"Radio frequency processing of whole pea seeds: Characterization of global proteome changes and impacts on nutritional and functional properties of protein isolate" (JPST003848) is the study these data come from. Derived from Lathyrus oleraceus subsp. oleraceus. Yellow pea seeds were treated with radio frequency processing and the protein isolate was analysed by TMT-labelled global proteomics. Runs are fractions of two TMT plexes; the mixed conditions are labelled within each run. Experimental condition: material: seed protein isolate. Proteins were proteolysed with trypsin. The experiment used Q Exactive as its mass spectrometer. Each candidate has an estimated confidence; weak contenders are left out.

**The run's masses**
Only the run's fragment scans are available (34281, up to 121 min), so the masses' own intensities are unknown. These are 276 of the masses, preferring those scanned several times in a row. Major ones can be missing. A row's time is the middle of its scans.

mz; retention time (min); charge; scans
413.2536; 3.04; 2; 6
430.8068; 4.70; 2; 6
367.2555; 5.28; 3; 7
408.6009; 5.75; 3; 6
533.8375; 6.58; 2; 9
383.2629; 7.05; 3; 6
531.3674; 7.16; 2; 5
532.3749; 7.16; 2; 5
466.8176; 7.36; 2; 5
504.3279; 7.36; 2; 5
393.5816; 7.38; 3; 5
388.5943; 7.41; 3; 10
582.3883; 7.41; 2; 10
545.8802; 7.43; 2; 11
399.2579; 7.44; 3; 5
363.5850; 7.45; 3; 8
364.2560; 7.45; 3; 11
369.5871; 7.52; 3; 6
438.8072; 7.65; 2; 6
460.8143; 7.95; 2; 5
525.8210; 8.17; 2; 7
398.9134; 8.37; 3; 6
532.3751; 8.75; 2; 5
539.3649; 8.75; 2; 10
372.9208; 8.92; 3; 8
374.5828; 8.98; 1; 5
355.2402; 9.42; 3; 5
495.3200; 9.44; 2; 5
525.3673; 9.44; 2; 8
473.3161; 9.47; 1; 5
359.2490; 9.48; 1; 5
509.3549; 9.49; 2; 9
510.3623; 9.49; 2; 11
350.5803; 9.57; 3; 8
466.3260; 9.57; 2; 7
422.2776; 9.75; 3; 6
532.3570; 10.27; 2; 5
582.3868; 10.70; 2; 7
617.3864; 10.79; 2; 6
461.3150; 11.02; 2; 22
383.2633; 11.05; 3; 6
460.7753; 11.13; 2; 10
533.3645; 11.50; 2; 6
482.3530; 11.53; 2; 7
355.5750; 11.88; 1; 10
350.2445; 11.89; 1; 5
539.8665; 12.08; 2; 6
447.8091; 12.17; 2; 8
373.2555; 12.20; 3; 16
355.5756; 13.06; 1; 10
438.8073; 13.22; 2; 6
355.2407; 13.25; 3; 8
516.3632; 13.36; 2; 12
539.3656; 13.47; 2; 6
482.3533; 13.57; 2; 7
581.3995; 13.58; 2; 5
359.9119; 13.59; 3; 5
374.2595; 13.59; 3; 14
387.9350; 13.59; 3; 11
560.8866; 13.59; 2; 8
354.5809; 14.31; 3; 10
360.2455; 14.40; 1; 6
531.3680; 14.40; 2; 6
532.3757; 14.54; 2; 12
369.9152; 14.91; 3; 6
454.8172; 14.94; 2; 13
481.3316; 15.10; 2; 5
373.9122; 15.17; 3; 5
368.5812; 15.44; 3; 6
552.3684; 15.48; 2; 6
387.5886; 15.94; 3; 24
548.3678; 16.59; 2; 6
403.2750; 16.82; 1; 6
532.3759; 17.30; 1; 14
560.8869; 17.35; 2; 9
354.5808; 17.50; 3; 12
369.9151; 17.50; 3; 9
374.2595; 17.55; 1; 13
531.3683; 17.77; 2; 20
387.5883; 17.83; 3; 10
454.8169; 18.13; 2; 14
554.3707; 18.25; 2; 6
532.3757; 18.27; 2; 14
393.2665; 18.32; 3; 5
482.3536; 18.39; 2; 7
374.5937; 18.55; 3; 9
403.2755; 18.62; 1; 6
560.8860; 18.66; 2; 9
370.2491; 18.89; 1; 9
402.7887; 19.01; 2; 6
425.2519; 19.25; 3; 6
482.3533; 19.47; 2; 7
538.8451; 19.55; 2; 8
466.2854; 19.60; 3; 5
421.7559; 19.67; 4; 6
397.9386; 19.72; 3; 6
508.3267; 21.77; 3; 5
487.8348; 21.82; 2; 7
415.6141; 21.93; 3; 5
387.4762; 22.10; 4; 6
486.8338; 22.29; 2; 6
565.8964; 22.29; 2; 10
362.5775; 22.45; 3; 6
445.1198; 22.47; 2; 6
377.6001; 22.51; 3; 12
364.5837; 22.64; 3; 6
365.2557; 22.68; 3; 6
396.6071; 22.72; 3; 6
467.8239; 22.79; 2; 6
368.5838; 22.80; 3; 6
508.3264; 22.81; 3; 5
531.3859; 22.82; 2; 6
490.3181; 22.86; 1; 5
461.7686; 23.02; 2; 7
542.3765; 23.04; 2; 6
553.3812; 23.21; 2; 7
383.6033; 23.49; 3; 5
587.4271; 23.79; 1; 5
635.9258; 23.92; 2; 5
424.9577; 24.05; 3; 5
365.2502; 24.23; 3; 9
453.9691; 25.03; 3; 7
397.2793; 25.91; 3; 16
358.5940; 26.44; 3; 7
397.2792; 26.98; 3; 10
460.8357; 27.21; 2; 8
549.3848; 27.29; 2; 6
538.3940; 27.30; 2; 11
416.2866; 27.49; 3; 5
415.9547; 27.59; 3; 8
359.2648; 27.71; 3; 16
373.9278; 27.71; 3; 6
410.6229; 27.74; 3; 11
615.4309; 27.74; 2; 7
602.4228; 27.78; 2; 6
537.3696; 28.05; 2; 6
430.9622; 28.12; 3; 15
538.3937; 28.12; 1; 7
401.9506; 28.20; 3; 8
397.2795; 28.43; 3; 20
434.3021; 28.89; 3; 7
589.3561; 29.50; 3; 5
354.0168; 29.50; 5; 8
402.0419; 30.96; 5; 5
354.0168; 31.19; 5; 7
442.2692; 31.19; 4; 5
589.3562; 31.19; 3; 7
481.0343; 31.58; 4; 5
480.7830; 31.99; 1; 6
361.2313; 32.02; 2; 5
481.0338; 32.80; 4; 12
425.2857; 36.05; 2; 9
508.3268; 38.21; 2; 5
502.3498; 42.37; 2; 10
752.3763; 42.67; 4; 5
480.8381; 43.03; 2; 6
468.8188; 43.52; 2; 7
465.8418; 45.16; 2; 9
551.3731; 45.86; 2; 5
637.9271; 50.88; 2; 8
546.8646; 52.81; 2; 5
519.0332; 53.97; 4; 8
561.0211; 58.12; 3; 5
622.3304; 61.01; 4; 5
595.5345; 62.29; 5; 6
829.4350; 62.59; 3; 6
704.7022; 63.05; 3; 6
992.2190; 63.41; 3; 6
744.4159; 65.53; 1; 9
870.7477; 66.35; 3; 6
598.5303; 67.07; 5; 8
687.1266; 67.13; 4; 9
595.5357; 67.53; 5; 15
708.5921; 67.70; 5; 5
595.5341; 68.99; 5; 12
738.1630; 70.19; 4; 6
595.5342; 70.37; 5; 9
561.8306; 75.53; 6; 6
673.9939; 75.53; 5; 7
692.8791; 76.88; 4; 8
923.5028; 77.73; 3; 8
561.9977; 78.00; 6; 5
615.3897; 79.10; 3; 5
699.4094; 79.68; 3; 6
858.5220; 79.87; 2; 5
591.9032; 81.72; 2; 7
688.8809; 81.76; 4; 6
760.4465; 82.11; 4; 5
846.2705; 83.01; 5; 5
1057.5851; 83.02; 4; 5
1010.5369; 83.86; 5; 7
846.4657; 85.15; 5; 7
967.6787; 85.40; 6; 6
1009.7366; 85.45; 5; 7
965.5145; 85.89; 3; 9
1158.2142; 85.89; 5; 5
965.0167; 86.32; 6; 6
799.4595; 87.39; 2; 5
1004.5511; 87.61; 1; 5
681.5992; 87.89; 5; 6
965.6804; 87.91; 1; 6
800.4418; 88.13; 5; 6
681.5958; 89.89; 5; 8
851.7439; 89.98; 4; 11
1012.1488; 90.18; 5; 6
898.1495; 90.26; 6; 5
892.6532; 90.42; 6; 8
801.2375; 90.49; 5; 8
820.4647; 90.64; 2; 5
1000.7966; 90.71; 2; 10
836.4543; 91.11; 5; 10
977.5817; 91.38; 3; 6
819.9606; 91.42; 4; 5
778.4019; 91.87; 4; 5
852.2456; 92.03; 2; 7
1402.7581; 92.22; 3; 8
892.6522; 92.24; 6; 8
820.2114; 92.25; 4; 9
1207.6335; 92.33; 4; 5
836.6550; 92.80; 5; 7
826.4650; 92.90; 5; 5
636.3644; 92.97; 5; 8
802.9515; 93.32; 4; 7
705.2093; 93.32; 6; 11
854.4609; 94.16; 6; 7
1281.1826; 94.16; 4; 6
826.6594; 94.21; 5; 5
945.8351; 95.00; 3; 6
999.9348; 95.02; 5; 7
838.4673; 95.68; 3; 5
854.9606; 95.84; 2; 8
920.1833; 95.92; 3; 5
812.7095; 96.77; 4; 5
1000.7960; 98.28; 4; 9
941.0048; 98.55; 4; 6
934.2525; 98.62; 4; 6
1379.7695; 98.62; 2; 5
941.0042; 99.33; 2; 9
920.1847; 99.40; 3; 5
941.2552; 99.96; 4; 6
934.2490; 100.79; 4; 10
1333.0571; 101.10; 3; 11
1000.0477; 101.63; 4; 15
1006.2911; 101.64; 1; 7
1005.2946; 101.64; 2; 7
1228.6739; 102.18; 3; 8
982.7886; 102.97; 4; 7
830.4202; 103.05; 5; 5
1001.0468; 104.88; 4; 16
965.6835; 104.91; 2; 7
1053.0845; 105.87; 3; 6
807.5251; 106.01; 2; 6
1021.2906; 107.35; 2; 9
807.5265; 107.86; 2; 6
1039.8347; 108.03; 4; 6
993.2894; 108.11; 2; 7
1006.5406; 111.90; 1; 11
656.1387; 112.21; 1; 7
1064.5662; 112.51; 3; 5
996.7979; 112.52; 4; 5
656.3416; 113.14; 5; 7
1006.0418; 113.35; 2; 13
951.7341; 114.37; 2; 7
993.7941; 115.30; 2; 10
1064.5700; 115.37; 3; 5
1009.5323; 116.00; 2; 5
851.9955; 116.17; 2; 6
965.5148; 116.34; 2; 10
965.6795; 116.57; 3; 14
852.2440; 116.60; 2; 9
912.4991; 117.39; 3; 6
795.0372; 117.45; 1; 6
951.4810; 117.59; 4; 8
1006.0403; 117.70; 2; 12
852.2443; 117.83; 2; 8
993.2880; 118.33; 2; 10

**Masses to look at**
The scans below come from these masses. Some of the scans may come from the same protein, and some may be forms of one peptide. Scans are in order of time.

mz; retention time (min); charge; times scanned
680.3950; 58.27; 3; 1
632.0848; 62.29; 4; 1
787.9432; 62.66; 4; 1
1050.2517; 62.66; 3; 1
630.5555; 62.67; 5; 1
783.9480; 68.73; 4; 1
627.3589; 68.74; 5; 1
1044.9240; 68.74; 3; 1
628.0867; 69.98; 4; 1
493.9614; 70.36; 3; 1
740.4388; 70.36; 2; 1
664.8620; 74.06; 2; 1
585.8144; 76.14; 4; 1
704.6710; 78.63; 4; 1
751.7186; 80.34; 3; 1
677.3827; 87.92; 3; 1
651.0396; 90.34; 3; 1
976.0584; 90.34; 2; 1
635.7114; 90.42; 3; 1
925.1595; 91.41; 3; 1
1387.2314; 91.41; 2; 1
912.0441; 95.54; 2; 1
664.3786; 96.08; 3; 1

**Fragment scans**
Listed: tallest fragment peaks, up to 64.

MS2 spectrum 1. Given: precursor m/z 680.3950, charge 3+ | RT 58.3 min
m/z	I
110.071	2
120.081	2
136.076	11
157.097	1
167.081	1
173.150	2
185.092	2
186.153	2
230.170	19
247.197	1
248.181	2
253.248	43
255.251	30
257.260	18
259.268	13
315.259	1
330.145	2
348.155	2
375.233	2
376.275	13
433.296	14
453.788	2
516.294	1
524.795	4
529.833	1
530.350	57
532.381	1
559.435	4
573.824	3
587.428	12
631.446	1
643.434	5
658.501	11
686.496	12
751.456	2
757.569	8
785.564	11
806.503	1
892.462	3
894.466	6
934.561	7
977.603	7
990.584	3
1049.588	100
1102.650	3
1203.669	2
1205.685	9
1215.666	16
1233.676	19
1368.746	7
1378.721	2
Fragment assignments: y1 +K[+229.1629] 376.28; y2 +G 433.30; y3 +P 530.35; y4 +L 643.43; y5 +Y 806.50; y7 +PS 990.58; b1 +[+229.1629]-K[+229.1629] 587.43; b2 +V 686.50; b3 +V 785.56; b4 +C[+45.9877] 934.56; b5 +D 1049.59; b6²⁺ +P 573.82; b7 +S 1233.68; b5-H2O²⁺ 516.29; b7-H2O 1215.67; b8-H2O 1378.72; a1 559.44; a2 658.50; a3 757.57; a7 1205.69; PS-CO internal 157.10; PS-H2O internal 167.08; PS internal 185.09; PSY-H2O internal 330.15; PSY internal 348.16; imm Y 136.08; cleaved tag 230.17
Proposed sequence: [+229.1629]-K[+229.1629]VVC[+45.9877]DPSYLPGK[+229.1629]
Posterior probability: 0.90
Source protein: Guanosine nucleotide diphosphate dissociation inhibitor (KIW84_071644, A0A9D4VKR1)

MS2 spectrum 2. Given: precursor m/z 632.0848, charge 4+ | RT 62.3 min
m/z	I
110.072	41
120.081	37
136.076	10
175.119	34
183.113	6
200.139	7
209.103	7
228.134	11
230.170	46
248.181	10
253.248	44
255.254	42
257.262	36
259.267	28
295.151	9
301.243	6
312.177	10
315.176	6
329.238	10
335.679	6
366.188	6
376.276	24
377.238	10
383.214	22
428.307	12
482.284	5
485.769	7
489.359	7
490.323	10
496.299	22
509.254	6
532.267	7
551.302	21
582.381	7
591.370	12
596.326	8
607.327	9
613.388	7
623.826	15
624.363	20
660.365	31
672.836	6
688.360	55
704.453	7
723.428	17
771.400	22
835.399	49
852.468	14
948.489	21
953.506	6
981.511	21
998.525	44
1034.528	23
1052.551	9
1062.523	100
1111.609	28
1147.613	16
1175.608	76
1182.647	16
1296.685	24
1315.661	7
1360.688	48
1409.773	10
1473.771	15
Fragment assignments: y1 +R 175.12; y2 +H 312.18; y3 +A 383.21; y4 +I 496.30; y5 +Q 624.36; y6 +V 723.43; y7 +E 852.47; y8 +E 981.51; y9 +A 1052.55; b3 +(tmt)-SFS 551.30; b4 +H 688.36; b5 +M(ox) 835.40; b6 +L 948.49; b7 +N 1062.52; b8 +L 1175.61; b9²⁺ +A 623.83; b10 +N 1360.69; b11 +L 1473.77; y2-NH3 295.15; y3-NH3 366.19; y5-NH3 607.33; y9-H2O 1034.53; y10-H2O 1147.61; b4-H2O²⁺ 335.68; b5-CH4SO 771.40; b7-CH4SO 998.53; b8-CH4SO 1111.61; b9-CH4SO 1182.65; b10-CH4SO 1296.69; b11-CH4SO 1409.77; a4 660.37; LN-CO internal 200.14; AH internal 209.10; LN internal 228.13; imm H 110.07; imm F 120.08; cleaved tag 230.17
Proposed sequence: (tmt)-SFSHM(ox)LNLANLAEEVQIAHR
Posterior probability: 0.99
Source protein: Phosphoenolpyruvate carboxylase (P51062)

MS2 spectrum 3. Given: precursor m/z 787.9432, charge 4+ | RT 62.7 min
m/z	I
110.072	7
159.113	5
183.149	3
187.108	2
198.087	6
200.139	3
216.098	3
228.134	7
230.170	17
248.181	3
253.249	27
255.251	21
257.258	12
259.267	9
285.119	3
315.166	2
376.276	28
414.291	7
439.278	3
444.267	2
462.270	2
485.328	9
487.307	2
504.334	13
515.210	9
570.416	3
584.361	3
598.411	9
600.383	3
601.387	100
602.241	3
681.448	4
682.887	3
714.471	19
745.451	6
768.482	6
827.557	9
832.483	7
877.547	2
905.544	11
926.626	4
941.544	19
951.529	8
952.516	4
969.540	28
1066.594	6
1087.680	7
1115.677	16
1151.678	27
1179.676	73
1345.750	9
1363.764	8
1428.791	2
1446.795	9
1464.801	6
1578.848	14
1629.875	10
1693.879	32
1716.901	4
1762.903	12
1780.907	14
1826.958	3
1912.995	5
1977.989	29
Fragment assignments: y1 +K(tmt) 376.28; y2 +Q 504.33; y3 +P 601.39; y4 +L 714.47; y5 +I 827.56; y6 +V 926.63; b2 +(tmt)-AI 414.29; b3 +A 485.33; b4 +I 598.41; b5 +M(ox) 745.45; b6 +S 832.48; b7 +H 969.54; b8 +P 1066.59; b9 +I 1179.68; b11 +PS 1363.76; b12 +T 1464.80; b13 +N 1578.85; b14 +D 1693.88; b15 +S 1780.91; y2-NH3 487.31; y3-NH3 584.36; b5-CH4SO 681.45; b6-CH4SO 768.48; b7-CH4SO 905.54; b7-H2O 951.53; b9-CH4SO 1115.68; b11-H2O 1345.75; b12-H2O 1446.80; b14-CH4SO 1629.88; b15-H2O 1762.90; b17-H2O 1977.99; a4 570.42; a7 941.54; a9 1151.68; SV-CO internal 159.11; SV internal 187.11; TN-H2O internal 198.09; VQ-CO internal 200.14; TN internal 216.10; VQ internal 228.13; QSV internal 315.17; PSTND internal 515.21; PSTNDS internal 602.24; imm H 110.07; cleaved tag 230.17
Proposed sequence: (tmt)-AIAIM(ox)SHPIPSTNDSQSVQVILPQK(tmt)
Posterior probability: 0.99
Source protein: Guanosine nucleotide diphosphate dissociation inhibitor (KIW84_071644, A0A9D4VKR1)

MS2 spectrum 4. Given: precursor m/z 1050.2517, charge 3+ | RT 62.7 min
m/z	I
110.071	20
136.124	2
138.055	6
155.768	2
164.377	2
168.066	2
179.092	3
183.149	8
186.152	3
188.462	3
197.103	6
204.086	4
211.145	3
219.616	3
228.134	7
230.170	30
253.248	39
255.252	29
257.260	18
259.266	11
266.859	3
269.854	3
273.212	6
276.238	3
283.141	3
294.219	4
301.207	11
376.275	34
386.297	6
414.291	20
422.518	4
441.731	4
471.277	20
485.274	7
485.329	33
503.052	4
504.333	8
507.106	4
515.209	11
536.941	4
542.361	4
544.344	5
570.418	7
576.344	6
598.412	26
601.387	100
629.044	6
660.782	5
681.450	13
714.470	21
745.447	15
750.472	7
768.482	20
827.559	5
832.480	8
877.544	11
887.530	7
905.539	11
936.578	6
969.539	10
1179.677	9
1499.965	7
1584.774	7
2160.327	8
The same neutral mass as scan 3, at another charge and at about the same time. Recurring here: that scan's b6, b7, b9, y1, y2, y3, y4 and y5.
Fragment assignments: y1 +K(tmt) 376.28; y2 +Q 504.33; y3 +P 601.39; y4 +L 714.47; y5 +I 827.56; b1 +(tmt)-A 301.21; b2 +I 414.29; b3 +A 485.33; b4 +I 598.41; b5 +M(ox) 745.45; b6 +S 832.48; b7 +H 969.54; b7²⁺ 485.27; b9 +PI 1179.68; b5-CH4SO 681.45; b6-CH4SO 768.48; b7-CH4SO 905.54; a1 273.21; a2 386.30; a4 570.42; PI-CO internal 183.15; PI internal 211.15; VQ internal 228.13; PSTND internal 515.21; imm H 110.07; cleaved tag 230.17
Proposed sequence: (tmt)-AIAIM(ox)SHPIPSTNDSQSVQVILPQK(tmt)
Posterior probability: 0.99
Source protein: Guanosine nucleotide diphosphate dissociation inhibitor (KIW84_071644, A0A9D4VKR1)

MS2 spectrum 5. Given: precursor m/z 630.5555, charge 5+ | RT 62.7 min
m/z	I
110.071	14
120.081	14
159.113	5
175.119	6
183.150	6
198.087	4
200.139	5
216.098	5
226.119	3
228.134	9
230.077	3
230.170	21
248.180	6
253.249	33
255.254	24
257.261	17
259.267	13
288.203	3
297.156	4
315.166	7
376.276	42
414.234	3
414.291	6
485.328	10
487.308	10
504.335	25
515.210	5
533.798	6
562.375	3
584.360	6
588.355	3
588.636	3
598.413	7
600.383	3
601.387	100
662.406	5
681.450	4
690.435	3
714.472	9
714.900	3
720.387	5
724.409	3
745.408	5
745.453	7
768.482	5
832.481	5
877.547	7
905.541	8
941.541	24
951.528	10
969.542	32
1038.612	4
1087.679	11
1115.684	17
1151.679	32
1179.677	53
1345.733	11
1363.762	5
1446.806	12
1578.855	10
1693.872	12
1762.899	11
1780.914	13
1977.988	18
The same neutral mass as scan 3, at another charge and at about the same time. Recurring here: scan 3's b11, b13, b14, b15, y1, y2, y3 and y4.
Fragment assignments: y1 +K(tmt) 376.28; y2 +Q 504.34; y3 +P 601.39; y4 +L 714.47; b2 +(tmt)-AI 414.29; b3 +A 485.33; b4 +I 598.41; b5 +M(ox) 745.45; b6 +S 832.48; b7 +H 969.54; b8²⁺ +P 533.80; b9 +I 1179.68; b11 +PS 1363.76; b13 +TN 1578.86; b14 +D 1693.87; b15 +S 1780.91; y2-NH3 487.31; y3-NH3 584.36; b5-CH4SO 681.45; b6-CH4SO 768.48; b7-CH4SO 905.54; b7-H2O 951.53; b9-CH4SO 1115.68; b12-H2O 1446.81; b15-H2O 1762.90; b17-H2O 1977.99; a7 941.54; a9 1151.68; TN-H2O internal 198.09; VQ-CO internal 200.14; TN internal 216.10; PQ internal 226.12; VQ internal 228.13; ND internal 230.08; QSV-H2O internal 297.16; QSV internal 315.17; SVQV internal 414.23; PSTND internal 515.21; imm H 110.07; cleaved tag 230.17
Proposed sequence: (tmt)-AIAIM(ox)SHPIPSTNDSQSVQVILPQK(tmt)
Posterior probability: 0.99
Source protein: Guanosine nucleotide diphosphate dissociation inhibitor (KIW84_071644, A0A9D4VKR1)

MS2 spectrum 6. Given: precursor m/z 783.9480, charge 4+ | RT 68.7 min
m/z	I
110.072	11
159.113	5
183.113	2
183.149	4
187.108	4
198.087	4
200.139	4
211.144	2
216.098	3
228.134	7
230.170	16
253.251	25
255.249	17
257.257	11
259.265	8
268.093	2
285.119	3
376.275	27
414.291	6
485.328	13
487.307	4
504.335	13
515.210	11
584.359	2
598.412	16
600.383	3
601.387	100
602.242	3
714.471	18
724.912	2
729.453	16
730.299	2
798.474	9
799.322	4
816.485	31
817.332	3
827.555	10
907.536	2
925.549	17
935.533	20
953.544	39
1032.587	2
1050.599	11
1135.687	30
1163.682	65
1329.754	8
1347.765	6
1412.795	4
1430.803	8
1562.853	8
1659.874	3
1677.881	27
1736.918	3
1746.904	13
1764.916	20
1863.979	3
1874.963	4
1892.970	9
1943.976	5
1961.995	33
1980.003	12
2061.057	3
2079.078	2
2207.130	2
Against scan 4, the neutral mass is about 15.97 Da lighter. The peaks in common include scan 4's b2, b3, b4, y1, y2, y3, y4 and y5. Moved by the same mass: scan 4's b9 to 1163.68.
Fragment assignments: y1 +K(tmt) 376.28; y2 +Q 504.34; y3 +P 601.39; y4 +L 714.47; y5 +I 827.56; b2 +(tmt)-AI 414.29; b3 +A 485.33; b4 +I 598.41; b5 +M 729.45; b6 +S 816.49; b7 +H 953.54; b8 +P 1050.60; b9 +I 1163.68; b11 +PS 1347.77; b12²⁺ +T 724.91; b13 +N 1562.85; b14 +D 1677.88; b15 +S 1764.92; b16 +Q 1892.97; b17 +S 1980.00; b18 +V 2079.08; b19 +Q 2207.13; y2-NH3 487.31; y3-NH3 584.36; b6-H2O 798.47; b7-H2O 935.53; b8-H2O 1032.59; b11-H2O 1329.75; b12-H2O 1430.80; b14-H2O 1659.87; b15-H2O 1746.90; b16-H2O 1874.96; b17-H2O 1962.00; b18-H2O 2061.06; a7 925.55; a9 1135.69; a15 1736.92; SV-CO internal 159.11; PI-CO internal 183.15; SV internal 187.11; TN-H2O internal 198.09; VQ-CO internal 200.14; PI internal 211.14; TN internal 216.10; VQ internal 228.13; PSTND internal 515.21; PSTNDS internal 602.24; imm H 110.07; cleaved tag 230.17
Proposed sequence: (tmt)-AIAIMSHPIPSTNDSQSVQVILPQK(tmt)
Posterior probability: 0.99
Source protein: Guanosine nucleotide diphosphate dissociation inhibitor (KIW84_071644, A0A9D4VKR1)

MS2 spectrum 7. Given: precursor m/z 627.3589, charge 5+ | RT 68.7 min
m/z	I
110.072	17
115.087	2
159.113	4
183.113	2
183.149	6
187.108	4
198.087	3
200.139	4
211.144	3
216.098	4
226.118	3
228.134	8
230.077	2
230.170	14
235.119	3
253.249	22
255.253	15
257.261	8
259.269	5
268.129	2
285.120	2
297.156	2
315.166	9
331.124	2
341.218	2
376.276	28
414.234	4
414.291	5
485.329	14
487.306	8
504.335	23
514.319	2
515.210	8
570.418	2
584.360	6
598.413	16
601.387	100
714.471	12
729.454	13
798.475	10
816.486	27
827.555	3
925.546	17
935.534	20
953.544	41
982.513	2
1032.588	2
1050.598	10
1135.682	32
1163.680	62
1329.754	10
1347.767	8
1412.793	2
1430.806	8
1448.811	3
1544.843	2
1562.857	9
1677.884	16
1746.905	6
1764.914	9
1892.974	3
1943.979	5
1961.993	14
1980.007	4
Same neutral mass as scan 6, in a different charge state and at about the same time. The peaks in common include that scan's b15, b16, b17, y1, y2, y3, y4 and y5.
Fragment assignments: y1 +K(tmt) 376.28; y2 +Q 504.34; y3 +P 601.39; y4 +L 714.47; y5 +I 827.56; b2 +(tmt)-AI 414.29; b3 +A 485.33; b4 +I 598.41; b5 +M 729.45; b6 +S 816.49; b7 +H 953.54; b8 +P 1050.60; b9 +I 1163.68; b11 +PS 1347.77; b12 +T 1448.81; b13 +N 1562.86; b14 +D 1677.88; b15 +S 1764.91; b16 +Q 1892.97; b17 +S 1980.01; y2-NH3 487.31; y3-NH3 584.36; b6-H2O 798.48; b7-H2O 935.53; b8-H2O 1032.59; b11-H2O 1329.75; b12-H2O 1430.81; b13-H2O 1544.84; b15-H2O 1746.91; b17-H2O 1961.99; a4 570.42; a7 925.55; a9 1135.68; SV-CO internal 159.11; PI-CO internal 183.15; SV internal 187.11; TN-H2O internal 198.09; VQ-CO internal 200.14; PI internal 211.14; TN internal 216.10; PQ internal 226.12; VQ internal 228.13; ND internal 230.08; HP internal 235.12; QSV-H2O internal 297.16; QSV internal 315.17; TND internal 331.12; QVI internal 341.22; SVQV internal 414.23; PSTND internal 515.21; imm H 110.07; cleaved tag 230.17
Proposed sequence: (tmt)-AIAIMSHPIPSTNDSQSVQVILPQK(tmt)
Posterior probability: 0.99
Source protein: Guanosine nucleotide diphosphate dissociation inhibitor (KIW84_071644, A0A9D4VKR1)

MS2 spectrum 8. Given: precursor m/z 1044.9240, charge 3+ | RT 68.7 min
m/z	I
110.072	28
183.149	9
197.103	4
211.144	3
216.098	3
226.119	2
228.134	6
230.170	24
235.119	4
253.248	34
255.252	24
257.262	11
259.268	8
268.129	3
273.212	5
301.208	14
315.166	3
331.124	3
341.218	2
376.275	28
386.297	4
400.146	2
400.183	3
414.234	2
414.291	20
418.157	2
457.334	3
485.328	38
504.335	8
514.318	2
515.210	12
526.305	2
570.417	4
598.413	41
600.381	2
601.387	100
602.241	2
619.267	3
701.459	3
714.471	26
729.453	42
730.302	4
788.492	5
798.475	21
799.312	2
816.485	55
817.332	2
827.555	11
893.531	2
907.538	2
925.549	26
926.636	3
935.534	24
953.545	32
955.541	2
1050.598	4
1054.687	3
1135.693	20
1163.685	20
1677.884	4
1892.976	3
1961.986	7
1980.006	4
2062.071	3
The same neutral mass as scan 7, at another charge and at about the same time. Shared peaks include that scan's b14, b16, b17, y1, y2, y3, y4 and y5.
Fragment assignments: y1 +K(tmt) 376.28; y2 +Q 504.34; y3 +P 601.39; y4 +L 714.47; y5 +I 827.56; y7 +QV 1054.69; b1 +(tmt)-A 301.21; b2 +I 414.29; b3 +A 485.33; b4 +I 598.41; b5 +M 729.45; b6 +S 816.49; b7 +H 953.55; b8 +P 1050.60; b9 +I 1163.69; b14 1677.88; b16 +SQ 1892.98; b17 +S 1980.01; b6-H2O 798.48; b7-H2O 935.53; b17-H2O 1961.99; a1 273.21; a2 386.30; a3 457.33; a4 570.42; a5 701.46; a6 788.49; a7 925.55; a9 1135.69; PI-CO internal 183.15; PI internal 211.14; TN internal 216.10; PQ internal 226.12; VQ internal 228.13; HP internal 235.12; QSV internal 315.17; TND internal 331.12; QVI internal 341.22; PSTN internal 400.18; SVQV internal 414.23; STND internal 418.16; PSTND internal 515.21; PSTNDS internal 602.24; imm H 110.07; cleaved tag 230.17
Proposed sequence: (tmt)-AIAIMSHPIPSTNDSQSVQVILPQK(tmt)
Posterior probability: 0.99
Source protein: Guanosine nucleotide diphosphate dissociation inhibitor (KIW84_071644, A0A9D4VKR1)

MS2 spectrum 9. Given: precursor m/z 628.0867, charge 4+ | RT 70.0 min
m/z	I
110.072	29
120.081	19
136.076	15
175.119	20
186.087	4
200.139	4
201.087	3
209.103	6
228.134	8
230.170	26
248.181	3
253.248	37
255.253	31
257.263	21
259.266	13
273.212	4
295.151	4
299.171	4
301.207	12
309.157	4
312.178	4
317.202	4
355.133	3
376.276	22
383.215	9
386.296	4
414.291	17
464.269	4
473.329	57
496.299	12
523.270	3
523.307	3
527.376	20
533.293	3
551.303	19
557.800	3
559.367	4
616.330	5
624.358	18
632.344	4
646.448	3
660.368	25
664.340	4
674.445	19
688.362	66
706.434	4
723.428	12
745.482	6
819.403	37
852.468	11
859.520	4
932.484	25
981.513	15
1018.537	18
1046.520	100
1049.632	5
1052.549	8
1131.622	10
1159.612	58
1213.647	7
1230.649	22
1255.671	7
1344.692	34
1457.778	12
Against scan 2, this peptide measures about 15.99 Da lighter. Recurring here: scan 2's y2, y3, y4, y5, y6, y7, y8 and y9. Moved by the same mass: that scan's b5 to 819.40, b6 to 932.48, b7 to 1046.52, b8 to 1159.61, b10 to 1344.69.
Fragment assignments: y1 +R 175.12; y2 +H 312.18; y3 +A 383.22; y4 +I 496.30; y5 +Q 624.36; y6 +V 723.43; y7 +E 852.47; y8 +E 981.51; y9 +A 1052.55; b1 +(tmt)-S 317.20; b2 +F 464.27; b3 +S 551.30; b4 +H 688.36; b5 +M 819.40; b6 +L 932.48; b7 +N 1046.52; b8 +L 1159.61; b9 +A 1230.65; b10 +N 1344.69; b11 +L 1457.78; y2-NH3 295.15; b3-H2O 533.29; b10-NH3²⁺ 664.34; a3 523.31; a4 660.37; a7 1018.54; a8 1131.62; AN internal 186.09; LN-CO internal 200.14; AE internal 201.09; AH internal 209.10; LN internal 228.13; NLA internal 299.17; imm H 110.07; imm F 120.08; cleaved tag 230.17
Proposed sequence: (tmt)-SFSHMLNLANLAEEVQIAHR
Posterior probability: 0.99
Source protein: Phosphoenolpyruvate carboxylase (P51062)

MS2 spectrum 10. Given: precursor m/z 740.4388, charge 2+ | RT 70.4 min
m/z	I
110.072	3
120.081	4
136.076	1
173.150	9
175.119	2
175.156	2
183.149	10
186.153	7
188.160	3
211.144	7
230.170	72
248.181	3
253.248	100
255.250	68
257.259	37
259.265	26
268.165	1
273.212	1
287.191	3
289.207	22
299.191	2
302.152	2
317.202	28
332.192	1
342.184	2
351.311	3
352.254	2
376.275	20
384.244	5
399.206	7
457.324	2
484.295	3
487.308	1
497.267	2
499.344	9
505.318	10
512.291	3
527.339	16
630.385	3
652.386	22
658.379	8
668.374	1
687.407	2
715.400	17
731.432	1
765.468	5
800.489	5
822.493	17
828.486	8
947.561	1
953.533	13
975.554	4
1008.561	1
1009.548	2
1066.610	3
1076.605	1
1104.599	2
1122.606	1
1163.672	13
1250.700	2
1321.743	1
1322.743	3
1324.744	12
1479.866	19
Fragment assignments: y1 +K(tmt) 376.28; y2 +E 505.32; y3 +F 652.39; y4 +I 765.47; y5 +G 822.49; y6 +M 953.53; y7 +L 1066.61; y8 +P 1163.67; b1 +(tmt)-S 317.20; b3 +PL 527.34; b4 +M 658.38; b5 +G 715.40; b6 +I 828.49; b7 +F 975.55; b8 +E 1104.60; y2-H2O 487.31; a1 289.21; a3 499.34; a4 630.39; a5 687.41; a6 800.49; a7 947.56; a8 1076.61; p-H2O²⁺ 731.43; p 1479.87; LMG internal 302.15; PLM internal 342.18; PLMG internal 399.21; PLMGI internal 512.29; imm F 120.08; cleaved tag 230.17
Proposed sequence: (tmt)-SPLMGIFEK(tmt)
Posterior probability: 0.80
Also possible: (tmt)-SPLMGLFEK(tmt) (confidence 0.20)
Source protein: Guanosine nucleotide diphosphate dissociation inhibitor (KIW84_071644, A0A9D4VKR1)

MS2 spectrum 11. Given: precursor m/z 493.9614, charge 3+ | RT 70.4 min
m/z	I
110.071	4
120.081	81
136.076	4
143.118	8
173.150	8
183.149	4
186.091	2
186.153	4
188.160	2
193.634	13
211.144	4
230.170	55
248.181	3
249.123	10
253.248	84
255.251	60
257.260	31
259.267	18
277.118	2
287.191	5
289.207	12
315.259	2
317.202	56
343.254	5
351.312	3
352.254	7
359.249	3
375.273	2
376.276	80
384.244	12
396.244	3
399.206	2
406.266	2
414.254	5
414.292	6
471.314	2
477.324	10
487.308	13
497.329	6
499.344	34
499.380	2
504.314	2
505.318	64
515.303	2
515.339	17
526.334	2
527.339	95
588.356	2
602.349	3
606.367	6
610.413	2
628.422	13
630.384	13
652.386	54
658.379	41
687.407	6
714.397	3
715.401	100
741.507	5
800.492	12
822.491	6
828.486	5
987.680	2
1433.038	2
Fragment assignments: y1 +K(tmt) 376.28; y2 +E 505.32; y3 +F 652.39; y5 +GI 822.49; b1 +(tmt)-S 317.20; b2 +P 414.25; b3 +L 527.34; b4 +M 658.38; b5 +G 715.40; b6 +I 828.49; y1-NH3 359.25; y2-H2O 487.31; b2-H2O 396.24; a1 289.21; a3 499.34; a4 630.38; a5 687.41; a6 800.49; PL-CO internal 183.15; PL internal 211.14; FE-CO internal 249.12; FE internal 277.12; PLMG internal 399.21; imm F 120.08; cleaved tag 230.17
Proposed sequence: (tmt)-SPLMGIFEK(tmt)
Posterior probability: 0.80
Also possible: (tmt)-SPLMGLFEK(tmt) (confidence 0.20)
Source protein: Guanosine nucleotide diphosphate dissociation inhibitor (KIW84_071644, A0A9D4VKR1)

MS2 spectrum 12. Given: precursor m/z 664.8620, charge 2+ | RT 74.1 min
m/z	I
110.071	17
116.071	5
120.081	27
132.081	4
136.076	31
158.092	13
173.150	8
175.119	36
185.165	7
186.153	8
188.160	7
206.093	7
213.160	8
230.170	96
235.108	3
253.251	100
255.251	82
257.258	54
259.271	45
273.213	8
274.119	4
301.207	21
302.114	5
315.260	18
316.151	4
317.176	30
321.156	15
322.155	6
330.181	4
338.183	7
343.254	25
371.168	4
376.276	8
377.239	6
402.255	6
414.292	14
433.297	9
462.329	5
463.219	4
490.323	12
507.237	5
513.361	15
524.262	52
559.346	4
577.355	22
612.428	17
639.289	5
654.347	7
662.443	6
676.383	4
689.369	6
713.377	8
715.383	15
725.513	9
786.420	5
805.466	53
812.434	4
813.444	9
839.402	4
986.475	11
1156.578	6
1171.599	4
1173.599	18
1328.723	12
Fragment assignments: y1 +R 175.12; y2 +Y 338.18; y3 +W 524.26; y4 +D 639.29; y6 +SI 839.40; y7 +F 986.48; b1 +(tmt)-L 343.25; b2 +F 490.32; b3 +S 577.36; b5 +ID 805.47; y1-NH3 158.09; y2-NH3 321.16; y3-NH3 507.24; b3-H2O 559.35; a1 315.26; a2 462.33; p 1328.72; SID internal 316.15; FSID internal 463.22; imm F 120.08; imm Y 136.08; cleaved tag 230.17
Proposed sequence: (tmt)-LFSIDWYR
Posterior probability: 0.99
Source protein: Phosphoenolpyruvate carboxylase (P51062)

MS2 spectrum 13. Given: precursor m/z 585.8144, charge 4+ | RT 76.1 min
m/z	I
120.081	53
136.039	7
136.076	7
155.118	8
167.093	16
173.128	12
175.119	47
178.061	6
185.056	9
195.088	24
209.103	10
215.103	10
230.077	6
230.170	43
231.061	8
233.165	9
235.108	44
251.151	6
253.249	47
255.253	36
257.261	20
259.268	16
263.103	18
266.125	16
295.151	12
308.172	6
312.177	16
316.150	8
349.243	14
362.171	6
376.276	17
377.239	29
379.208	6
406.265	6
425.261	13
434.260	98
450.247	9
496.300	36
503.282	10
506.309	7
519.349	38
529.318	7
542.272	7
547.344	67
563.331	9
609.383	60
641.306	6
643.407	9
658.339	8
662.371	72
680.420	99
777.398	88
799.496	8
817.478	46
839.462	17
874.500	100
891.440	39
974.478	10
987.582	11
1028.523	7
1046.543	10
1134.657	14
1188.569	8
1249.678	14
Fragment assignments: y1 +R 175.12; y2 +H 312.18; y3 +L 425.26; y4 +A 496.30; y5 +L 609.38; y6 +A 680.42; y7 +H 817.48; y8 +G 874.50; y9 +I 987.58; y10 +F 1134.66; y11 +D 1249.68; b1 +(tmt)-F 377.24; b2 +G 434.26; b3 +L 547.34; b4 +D 662.37; b5 +D 777.40; b6 +N 891.44; y2-NH3 295.15; b7-H2O 974.48; b9-H2O 1188.57; a1 349.24; a2 406.27; a3 519.35; GH-CO internal 167.09; GH internal 195.09; HA internal 209.10; VD internal 215.10; DN internal 230.08; DD internal 231.06; DF-CO internal 235.11; LH internal 251.15; DF internal 263.10; GHA internal 266.13; IGH internal 308.17; TVD internal 316.15; VDF internal 362.17; IGHA internal 379.21; imm F 120.08; cleaved tag 230.17
Proposed sequence: (tmt)-FGLDDNTVDFIGHALALHR
Posterior probability: 0.99
Source protein: Guanosine nucleotide diphosphate dissociation inhibitor (KIW84_071644, A0A9D4VKR1)

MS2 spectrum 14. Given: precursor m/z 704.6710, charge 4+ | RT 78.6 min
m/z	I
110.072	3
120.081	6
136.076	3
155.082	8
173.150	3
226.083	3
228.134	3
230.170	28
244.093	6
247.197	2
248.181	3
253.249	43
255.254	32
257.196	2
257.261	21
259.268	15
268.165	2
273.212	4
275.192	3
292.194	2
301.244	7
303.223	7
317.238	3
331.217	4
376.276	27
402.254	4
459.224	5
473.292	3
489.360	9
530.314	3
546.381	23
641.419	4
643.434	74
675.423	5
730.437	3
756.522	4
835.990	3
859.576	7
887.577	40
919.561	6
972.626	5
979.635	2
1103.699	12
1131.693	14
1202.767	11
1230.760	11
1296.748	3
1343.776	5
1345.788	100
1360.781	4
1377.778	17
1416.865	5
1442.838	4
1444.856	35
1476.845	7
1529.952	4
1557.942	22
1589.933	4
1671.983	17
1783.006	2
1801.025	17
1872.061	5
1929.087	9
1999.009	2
Fragment assignments: none made
Proposed sequence: no peptide assigned

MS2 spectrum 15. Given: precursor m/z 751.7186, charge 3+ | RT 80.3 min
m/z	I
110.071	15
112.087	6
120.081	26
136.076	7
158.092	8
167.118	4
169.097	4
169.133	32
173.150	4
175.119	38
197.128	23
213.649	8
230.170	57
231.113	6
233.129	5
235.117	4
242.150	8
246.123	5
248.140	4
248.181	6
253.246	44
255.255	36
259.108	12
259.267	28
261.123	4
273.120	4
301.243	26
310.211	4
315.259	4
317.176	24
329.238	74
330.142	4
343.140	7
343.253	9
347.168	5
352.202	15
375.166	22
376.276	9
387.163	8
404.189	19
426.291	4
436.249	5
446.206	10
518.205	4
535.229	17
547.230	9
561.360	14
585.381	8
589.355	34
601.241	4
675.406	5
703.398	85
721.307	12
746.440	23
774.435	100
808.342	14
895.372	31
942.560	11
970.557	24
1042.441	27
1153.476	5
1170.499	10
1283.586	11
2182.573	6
Fragment assignments: y1 +R 175.12; y3 +GD 347.17; y4 +G 404.19; y5 +M 535.23; y6 +W 721.31; y7 +S 808.34; y8 +S 895.37; y9 +F 1042.44; y10 +Q 1170.50; y11 +I 1283.59; b1 +(tmt)-V 329.24; b2 +P 426.29; b3 +Y 589.36; b4 +N 703.40; b5 +A 774.44; b7 +PV 970.56; y1-NH3 158.09; y2-NH3 273.12; y3-NH3 330.14; y4-NH3 387.16; y5-NH3 518.21; y10-NH3 1153.48; a1 301.24; a3 561.36; a4 675.41; a5 746.44; a7 942.56; AP internal 169.10; PV-CO internal 169.13; PV internal 197.13; PY-CO internal 233.13; IQ internal 242.15; PY internal 261.12; PVI internal 310.21; PYN internal 375.17; PYNA internal 446.21; imm R-NH3 112.09; imm F 120.08; imm Y 136.08; cleaved tag 230.17
Proposed sequence: (tmt)-VPYNAPVIQFSSWMGGDR
Posterior probability: 0.99
Source protein: a variant or close relative of Phosphoenolpyruvate carboxylase (P51062)

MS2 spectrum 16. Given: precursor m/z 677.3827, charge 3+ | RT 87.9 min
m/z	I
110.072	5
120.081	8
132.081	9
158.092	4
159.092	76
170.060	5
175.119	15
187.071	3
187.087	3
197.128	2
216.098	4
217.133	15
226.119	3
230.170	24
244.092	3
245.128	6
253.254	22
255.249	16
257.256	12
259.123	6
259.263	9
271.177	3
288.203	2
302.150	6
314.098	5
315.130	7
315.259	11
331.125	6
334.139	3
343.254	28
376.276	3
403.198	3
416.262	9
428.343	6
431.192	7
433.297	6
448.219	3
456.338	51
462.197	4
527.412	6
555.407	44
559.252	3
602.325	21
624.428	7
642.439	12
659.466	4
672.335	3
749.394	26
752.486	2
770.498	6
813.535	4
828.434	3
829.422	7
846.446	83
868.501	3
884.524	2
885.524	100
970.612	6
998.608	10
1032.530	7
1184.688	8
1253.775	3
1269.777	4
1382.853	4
Fragment assignments: y1 +R 175.12; y2 +L 288.20; y3 +Q 416.26; y5 +GE 602.33; y6 +F 749.39; y7 +P 846.45; y8 +W 1032.53; b1 +(tmt)-L 343.25; b2 +L 456.34; b3 +V 555.41; b4 +S 642.44; b5 +Q 770.50; b6 +D 885.52; b7 +L 998.61; b8 +W 1184.69; y1-NH3 158.09; y2-NH3 271.18; y7-H2O 828.43; y7-NH3 829.42; b4-H2O 624.43; b5-H2O 752.49; b6-NH3 868.50; a1 315.26; a2 428.34; a3 527.41; a7 970.61; GE internal 187.07; SQ internal 216.10; PF-CO internal 217.13; QD internal 244.09; PF internal 245.13; PFG internal 302.15; GEQ internal 315.13; SQD internal 331.13; FGE internal 334.14; PFGE internal 431.19; FGEQ internal 462.20; PFGEQ internal 559.25; PFGEQL internal 672.34; imm F 120.08; imm W 159.09; cleaved tag 230.17
Proposed sequence: (tmt)-LLVSQDLWPFGEQLR
Posterior probability: 0.99
Source protein: Phosphoenolpyruvate carboxylase (P51062) (or a close relative)

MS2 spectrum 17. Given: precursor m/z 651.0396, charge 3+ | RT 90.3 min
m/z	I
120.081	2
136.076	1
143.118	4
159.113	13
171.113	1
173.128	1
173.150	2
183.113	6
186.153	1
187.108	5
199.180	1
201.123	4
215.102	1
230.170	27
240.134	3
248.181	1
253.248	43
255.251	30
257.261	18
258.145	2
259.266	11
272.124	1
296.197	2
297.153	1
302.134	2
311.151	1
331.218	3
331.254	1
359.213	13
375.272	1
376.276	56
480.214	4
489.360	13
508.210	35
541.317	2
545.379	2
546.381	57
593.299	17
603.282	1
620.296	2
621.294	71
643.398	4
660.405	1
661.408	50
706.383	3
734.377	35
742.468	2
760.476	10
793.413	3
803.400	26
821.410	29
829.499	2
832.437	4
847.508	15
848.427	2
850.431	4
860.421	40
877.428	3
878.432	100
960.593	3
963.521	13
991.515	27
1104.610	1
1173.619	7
Fragment assignments: y1 +K[+229.1629] 376.28; y2 +L 489.36; y3 +G 546.38; y4 +D 661.41; y5 +V 760.48; y6 +S 847.51; y7 +L 960.59; b1 +[+229.1629]-E 359.21; b2 +C[+45.9877] 508.21; b3 +I 621.29; b4 +L 734.38; b5 +S 821.41; b6 +G 878.43; b7 +L 991.52; y4-H2O 643.40; y5-H2O 742.47; y6-H2O 829.50; b3-H2O 603.28; b5-H2O 803.40; b6-H2O 860.42; b9-H2O 1173.62; a1 331.22; a2 480.21; a3 593.30; a4 706.38; a5 793.41; a6 850.43; a7 963.52; GL-CO internal 143.12; SV-CO internal 159.11; GL internal 171.11; LS-CO internal 173.13; LS-H2O internal 183.11; SV internal 187.11; LS internal 201.12; VD internal 215.10; LSG-H2O internal 240.13; LSG internal 258.15; VDG internal 272.12; SVD internal 302.13; cleaved tag 230.17
Proposed sequence: [+229.1629]-EC[+45.9877]ILSGLLSVDGLK[+229.1629]
Posterior probability: 0.90
Source protein: Guanosine nucleotide diphosphate dissociation inhibitor (KIW84_071644, A0A9D4VKR1)

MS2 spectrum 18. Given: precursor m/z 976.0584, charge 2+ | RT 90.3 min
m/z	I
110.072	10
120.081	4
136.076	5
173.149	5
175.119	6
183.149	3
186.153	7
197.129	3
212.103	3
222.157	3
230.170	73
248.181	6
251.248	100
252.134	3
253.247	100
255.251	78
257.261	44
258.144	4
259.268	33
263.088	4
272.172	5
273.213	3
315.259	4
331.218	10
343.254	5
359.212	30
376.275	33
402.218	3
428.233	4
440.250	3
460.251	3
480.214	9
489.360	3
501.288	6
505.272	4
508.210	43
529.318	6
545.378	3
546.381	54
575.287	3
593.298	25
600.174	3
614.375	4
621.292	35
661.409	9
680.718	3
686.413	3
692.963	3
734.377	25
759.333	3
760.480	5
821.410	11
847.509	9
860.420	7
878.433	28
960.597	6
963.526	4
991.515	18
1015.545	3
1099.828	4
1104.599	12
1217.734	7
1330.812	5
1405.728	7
The same neutral mass as scan 17, at another charge and at about the same time. The peaks in common include scan 17's b7, y1, y2, y3, y4, y5, y6 and y7.
Fragment assignments: y1 +K[+229.1629] 376.28; y2 +L 489.36; y3 +G 546.38; y4 +D 661.41; y5 +V 760.48; y6 +S 847.51; y7 +L 960.60; y10 +SGL 1217.73; y11 +L 1330.81; b1 +[+229.1629]-E 359.21; b2 +C[+45.9877] 508.21; b3 +I 621.29; b4 +L 734.38; b5 +S 821.41; b6 +G 878.43; b7 +L 991.52; b8 +L 1104.60; b11 +SVD 1405.73; b6-H2O 860.42; a1 331.22; a2 480.21; a3 593.30; a7 963.53; LSG internal 258.14; C[+45.9877]I internal 263.09; cleaved tag 230.17
Proposed sequence: [+229.1629]-EC[+45.9877]ILSGLLSVDGLK[+229.1629]
Posterior probability: 0.90
Source protein: Guanosine nucleotide diphosphate dissociation inhibitor (KIW84_071644, A0A9D4VKR1)

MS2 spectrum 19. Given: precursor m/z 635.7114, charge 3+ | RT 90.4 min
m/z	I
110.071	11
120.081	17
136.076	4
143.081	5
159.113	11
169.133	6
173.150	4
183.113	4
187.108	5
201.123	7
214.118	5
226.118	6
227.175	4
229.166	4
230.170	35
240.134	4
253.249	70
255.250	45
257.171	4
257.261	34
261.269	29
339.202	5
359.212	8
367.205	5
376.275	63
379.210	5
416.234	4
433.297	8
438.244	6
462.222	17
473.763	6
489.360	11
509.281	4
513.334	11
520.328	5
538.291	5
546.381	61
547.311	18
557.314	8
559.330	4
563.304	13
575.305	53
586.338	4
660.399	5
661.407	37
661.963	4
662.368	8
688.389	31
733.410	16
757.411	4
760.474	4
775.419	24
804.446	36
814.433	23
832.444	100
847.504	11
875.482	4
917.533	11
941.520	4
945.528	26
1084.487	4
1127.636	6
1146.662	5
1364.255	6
Compared with scan 17, the neutral mass is about 45.98 Da lighter. The peaks in common include that scan's b1, y1, y2, y3, y4, y5 and y6. Shifted by that mass: scan 17's b2 to 462.22, b3 to 575.31, b4 to 688.39, b5 to 775.42, b6 to 832.44.
Fragment assignments: y1 +K[+229.1629] 376.28; y2 +L 489.36; y3 +G 546.38; y4 +D 661.41; y5 +V 760.47; y6 +S 847.50; b1 +[+229.1629]-E 359.21; b2 +C 462.22; b3 +I 575.31; b4 +L 688.39; b5 +S 775.42; b6 +G 832.44; b7 +L 945.53; b5-H2O 757.41; b6-H2O 814.43; b9-H2O 1127.64; a3 547.31; a4 660.40; a6 804.45; a7 917.53; SV-CO internal 159.11; LS-H2O internal 183.11; SV internal 187.11; LS internal 201.12; IL internal 227.18; cleaved tag 230.17
Proposed sequence: [+229.1629]-ECILSGLLSVDGLK[+229.1629]
Posterior probability: 0.90
Source protein: Guanosine nucleotide diphosphate dissociation inhibitor (KIW84_071644, A0A9D4VKR1)

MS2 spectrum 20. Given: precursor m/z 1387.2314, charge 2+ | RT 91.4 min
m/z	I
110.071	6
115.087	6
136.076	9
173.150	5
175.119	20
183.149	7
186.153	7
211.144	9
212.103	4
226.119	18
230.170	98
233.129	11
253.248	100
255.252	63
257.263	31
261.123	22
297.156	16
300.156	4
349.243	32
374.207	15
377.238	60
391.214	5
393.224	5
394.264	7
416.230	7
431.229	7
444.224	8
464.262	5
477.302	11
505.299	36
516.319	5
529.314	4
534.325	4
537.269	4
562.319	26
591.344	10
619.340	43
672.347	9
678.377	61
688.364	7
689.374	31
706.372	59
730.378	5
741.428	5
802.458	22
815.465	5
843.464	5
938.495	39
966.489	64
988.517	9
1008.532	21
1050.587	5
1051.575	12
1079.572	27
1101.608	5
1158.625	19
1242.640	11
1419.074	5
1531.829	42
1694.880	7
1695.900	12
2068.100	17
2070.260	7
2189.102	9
Fragment assignments: y1 +R 175.12; y3 +FA 393.22; y4 +A 464.26; y6 +PQ 689.37; y7 +L 802.46; y9 +GE 988.52; y10 +L 1101.61; y11 +G 1158.63; y14 +PLY 1531.83; y15 +Y 1694.88; y18 +PYI 2068.10; b1 +(tmt)-F 377.24; b2 +Q 505.30; b3 +G 562.32; b4 +G 619.34; b5 +S 706.37; b7 +PY 966.49; b8 +I 1079.57; b9 +Y 1242.64; y6-NH3 672.35; b5-H2O 688.36; a1 349.24; a2 477.30; a3 534.33; a4 591.34; a5 678.38; a7 938.50; a8 1051.58; PL-CO internal 183.15; PL internal 211.14; PQ internal 226.12; PY-CO internal 233.13; PY internal 261.12; PQA internal 297.16; LGE internal 300.16; PYI internal 374.21; PLYG internal 431.23; PQAF internal 444.22; PYIY internal 537.27; imm Y 136.08; cleaved tag 230.17
Proposed sequence: (tmt)-FQGGSPYIYPLYGLGELPQAFAR
Posterior probability: 0.99
Source protein: Guanosine nucleotide diphosphate dissociation inhibitor (KIW84_071644, A0A9D4VKR1)

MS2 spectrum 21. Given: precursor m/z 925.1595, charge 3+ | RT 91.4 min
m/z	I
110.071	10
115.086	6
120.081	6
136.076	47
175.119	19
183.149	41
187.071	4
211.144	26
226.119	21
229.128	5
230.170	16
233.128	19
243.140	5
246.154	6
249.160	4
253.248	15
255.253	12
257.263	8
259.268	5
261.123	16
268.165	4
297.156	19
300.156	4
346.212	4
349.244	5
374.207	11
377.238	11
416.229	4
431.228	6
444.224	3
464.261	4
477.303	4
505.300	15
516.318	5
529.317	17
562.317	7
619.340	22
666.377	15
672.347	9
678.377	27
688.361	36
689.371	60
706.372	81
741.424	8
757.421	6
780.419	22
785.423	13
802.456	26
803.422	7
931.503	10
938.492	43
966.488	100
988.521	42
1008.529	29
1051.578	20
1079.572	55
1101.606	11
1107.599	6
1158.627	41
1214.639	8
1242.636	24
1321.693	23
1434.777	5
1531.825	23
The same neutral mass as scan 20, in a different charge state and at about the same time. Shared peaks include scan 20's y1, y4, y6, y7, y9, y10, y11 and y14.
Fragment assignments: y1 +R 175.12; y2 +A 246.15; y4 +AF 464.26; y6 +PQ 689.37; y7 +L 802.46; y8 +E 931.50; y9 +G 988.52; y10 +L 1101.61; y11 +G 1158.63; y12 +Y 1321.69; y13 +L 1434.78; y14 +P 1531.83; b1 +(tmt)-F 377.24; b2 +Q 505.30; b3 +G 562.32; b4 +G 619.34; b5 +S 706.37; b6 +P 803.42; b7 +Y 966.49; b8 +I 1079.57; b9 +Y 1242.64; y2-NH3 229.13; y6-NH3 672.35; b5-H2O 688.36; a1 349.24; a2 477.30; a5 678.38; a7 938.49; a8 1051.58; a9 1214.64; PL-CO internal 183.15; GE internal 187.07; PL internal 211.14; PQ internal 226.12; PY-CO internal 233.13; PY internal 261.12; PQA internal 297.16; LGE internal 300.16; PYI internal 374.21; PLYG internal 431.23; PQAF internal 444.22; imm F 120.08; imm Y 136.08; cleaved tag 230.17
Proposed sequence: (tmt)-FQGGSPYIYPLYGLGELPQAFAR
Posterior probability: 0.99
Source protein: Guanosine nucleotide diphosphate dissociation inhibitor (KIW84_071644, A0A9D4VKR1)

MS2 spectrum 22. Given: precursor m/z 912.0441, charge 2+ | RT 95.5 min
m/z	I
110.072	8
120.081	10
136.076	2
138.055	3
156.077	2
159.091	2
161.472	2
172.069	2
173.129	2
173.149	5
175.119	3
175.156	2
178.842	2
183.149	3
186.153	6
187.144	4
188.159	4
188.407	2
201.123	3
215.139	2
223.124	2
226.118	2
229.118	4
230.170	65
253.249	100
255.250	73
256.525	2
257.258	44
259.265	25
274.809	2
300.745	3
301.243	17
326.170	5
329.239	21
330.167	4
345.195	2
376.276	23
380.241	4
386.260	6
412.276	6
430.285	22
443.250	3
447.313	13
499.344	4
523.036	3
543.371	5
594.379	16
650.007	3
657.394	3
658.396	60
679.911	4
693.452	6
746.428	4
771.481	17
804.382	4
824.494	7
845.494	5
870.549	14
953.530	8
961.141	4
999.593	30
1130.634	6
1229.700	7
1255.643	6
Fragment assignments: y1 +K(tmt) 376.28; y2 +A 447.31; y3 +F 594.38; y4 +V 693.45; y5 +M 824.49; y6 +E 953.53; b1 +(tmt)-V 329.24; b2 +T 430.29; b3 +I 543.37; b4 +D 658.40; b5 +L 771.48; b6 +V 870.55; b7 +E 999.59; b8 +M 1130.63; b9 +V 1229.70; b2-H2O 412.28; a1 301.24; TID internal 330.17; TIDL internal 443.25; imm F 120.08; cleaved tag 230.17
Proposed sequence: (tmt)-VTIDLVEMVFAK(tmt)
Posterior probability: 0.65
Also possible: (tmt)-VTLDLVEMVFAK(tmt) (confidence 0.35)
Source protein: Phosphoenolpyruvate carboxylase (P51062)

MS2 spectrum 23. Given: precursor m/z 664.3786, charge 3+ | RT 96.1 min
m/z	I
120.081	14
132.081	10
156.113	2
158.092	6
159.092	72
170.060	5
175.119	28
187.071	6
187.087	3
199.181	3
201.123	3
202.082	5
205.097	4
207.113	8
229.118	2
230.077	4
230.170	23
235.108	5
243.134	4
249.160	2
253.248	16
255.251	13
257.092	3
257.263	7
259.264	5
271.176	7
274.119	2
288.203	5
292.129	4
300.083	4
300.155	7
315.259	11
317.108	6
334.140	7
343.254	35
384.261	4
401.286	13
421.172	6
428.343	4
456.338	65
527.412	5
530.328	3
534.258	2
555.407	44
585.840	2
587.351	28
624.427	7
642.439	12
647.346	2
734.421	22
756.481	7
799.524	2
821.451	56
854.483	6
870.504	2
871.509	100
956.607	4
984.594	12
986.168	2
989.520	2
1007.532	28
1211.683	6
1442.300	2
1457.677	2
Fragment assignments: y1 +R 175.12; y2 +L 288.20; y3 +L 401.29; y4 +E 530.33; y5 +G 587.35; y6 +F 734.42; y7 +S 821.45; y8 +W 1007.53; b1 +(tmt)-L 343.25; b2 +L 456.34; b3 +V 555.41; b4 +S 642.44; b5 +N 756.48; b6 +D 871.51; b7 +L 984.59; y1-NH3 158.09; y2-NH3 271.18; y3-NH3 384.26; y8-H2O 989.52; b4-H2O 624.43; b6-NH3 854.48; a1 315.26; a2 428.34; a3 527.41; GE internal 187.07; DL-CO internal 201.12; SN internal 202.08; FG internal 205.10; SF-CO internal 207.11; DL internal 229.12; ND internal 230.08; SF internal 235.11; EL internal 243.13; WS internal 274.12; SFG internal 292.13; GEL internal 300.16; SND internal 317.11; FGE internal 334.14; SFGE internal 421.17; imm F 120.08; imm W 159.09; cleaved tag 230.17
Proposed sequence: (tmt)-LLVSNDLWSFGELLR
Posterior probability: 0.99
Source protein: a variant or close relative of Phosphoenolpyruvate carboxylase (P51062)

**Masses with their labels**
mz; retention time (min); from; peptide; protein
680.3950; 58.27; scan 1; [+229.1629]-K[+229.1629]VVC[+45.9877]DPSYLPGK[+229.1629]; Guanosine nucleotide diphosphate dissociation inhibitor (A0A9D4VKR1)
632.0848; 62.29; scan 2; (tmt)-SFSHM(ox)LNLANLAEEVQIAHR; Phosphoenolpyruvate carboxylase (P51062)
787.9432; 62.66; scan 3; (tmt)-AIAIM(ox)SHPIPSTNDSQSVQVILPQK(tmt); Guanosine nucleotide diphosphate dissociation inhibitor (A0A9D4VKR1)
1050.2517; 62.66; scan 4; (tmt)-AIAIM(ox)SHPIPSTNDSQSVQVILPQK(tmt); Guanosine nucleotide diphosphate dissociation inhibitor (A0A9D4VKR1)
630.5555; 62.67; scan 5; (tmt)-AIAIM(ox)SHPIPSTNDSQSVQVILPQK(tmt); Guanosine nucleotide diphosphate dissociation inhibitor (A0A9D4VKR1)
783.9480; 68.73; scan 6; (tmt)-AIAIMSHPIPSTNDSQSVQVILPQK(tmt); Guanosine nucleotide diphosphate dissociation inhibitor (A0A9D4VKR1)
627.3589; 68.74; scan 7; (tmt)-AIAIMSHPIPSTNDSQSVQVILPQK(tmt); Guanosine nucleotide diphosphate dissociation inhibitor (A0A9D4VKR1)
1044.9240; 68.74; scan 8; (tmt)-AIAIMSHPIPSTNDSQSVQVILPQK(tmt); Guanosine nucleotide diphosphate dissociation inhibitor (A0A9D4VKR1)
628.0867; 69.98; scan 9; (tmt)-SFSHMLNLANLAEEVQIAHR; Phosphoenolpyruvate carboxylase (P51062)
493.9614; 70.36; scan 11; (tmt)-SPLMGIFEK(tmt) (I or L uncertain); Guanosine nucleotide diphosphate dissociation inhibitor (A0A9D4VKR1)
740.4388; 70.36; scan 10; (tmt)-SPLMGIFEK(tmt) (I or L uncertain); Guanosine nucleotide diphosphate dissociation inhibitor (A0A9D4VKR1)
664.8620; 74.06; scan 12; (tmt)-LFSIDWYR; Phosphoenolpyruvate carboxylase (P51062)
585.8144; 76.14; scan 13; (tmt)-FGLDDNTVDFIGHALALHR; Guanosine nucleotide diphosphate dissociation inhibitor (A0A9D4VKR1)
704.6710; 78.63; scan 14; unassigned; -
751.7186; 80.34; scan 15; (tmt)-VPYNAPVIQFSSWMGGDR; a variant or close relative of Phosphoenolpyruvate carboxylase (P51062)
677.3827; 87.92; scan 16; (tmt)-LLVSQDLWPFGEQLR; Phosphoenolpyruvate carboxylase (P51062) (or a close relative)
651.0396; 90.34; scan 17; [+229.1629]-EC[+45.9877]ILSGLLSVDGLK[+229.1629]; Guanosine nucleotide diphosphate dissociation inhibitor (A0A9D4VKR1)
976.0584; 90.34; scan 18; [+229.1629]-EC[+45.9877]ILSGLLSVDGLK[+229.1629]; Guanosine nucleotide diphosphate dissociation inhibitor (A0A9D4VKR1)
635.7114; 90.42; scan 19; [+229.1629]-ECILSGLLSVDGLK[+229.1629]; Guanosine nucleotide diphosphate dissociation inhibitor (A0A9D4VKR1)
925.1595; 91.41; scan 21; (tmt)-FQGGSPYIYPLYGLGELPQAFAR; Guanosine nucleotide diphosphate dissociation inhibitor (A0A9D4VKR1)
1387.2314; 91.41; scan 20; (tmt)-FQGGSPYIYPLYGLGELPQAFAR; Guanosine nucleotide diphosphate dissociation inhibitor (A0A9D4VKR1)
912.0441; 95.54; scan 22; (tmt)-VTIDLVEMVFAK(tmt) (I or L uncertain); Phosphoenolpyruvate carboxylase (P51062)
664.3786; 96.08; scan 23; (tmt)-LLVSNDLWSFGELLR; a variant or close relative of Phosphoenolpyruvate carboxylase (P51062)

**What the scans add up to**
- Scans 1, 3, 4, 5, 6, 7, 8, 10, 11, 13, 17, 18, 19, 20 and 21: 6 peptides of Guanosine nucleotide diphosphate dissociation inhibitor (KIW84_071644, A0A9D4VKR1). These scans cover residues 16-29, 128-136, 174-192, 218-240, 280-291 and 301-325 of its 444 residues.
- Scans 2, 9, 12, 15, 16, 22 and 23: 6 peptides of Phosphoenolpyruvate carboxylase (P51062) or of its close relatives.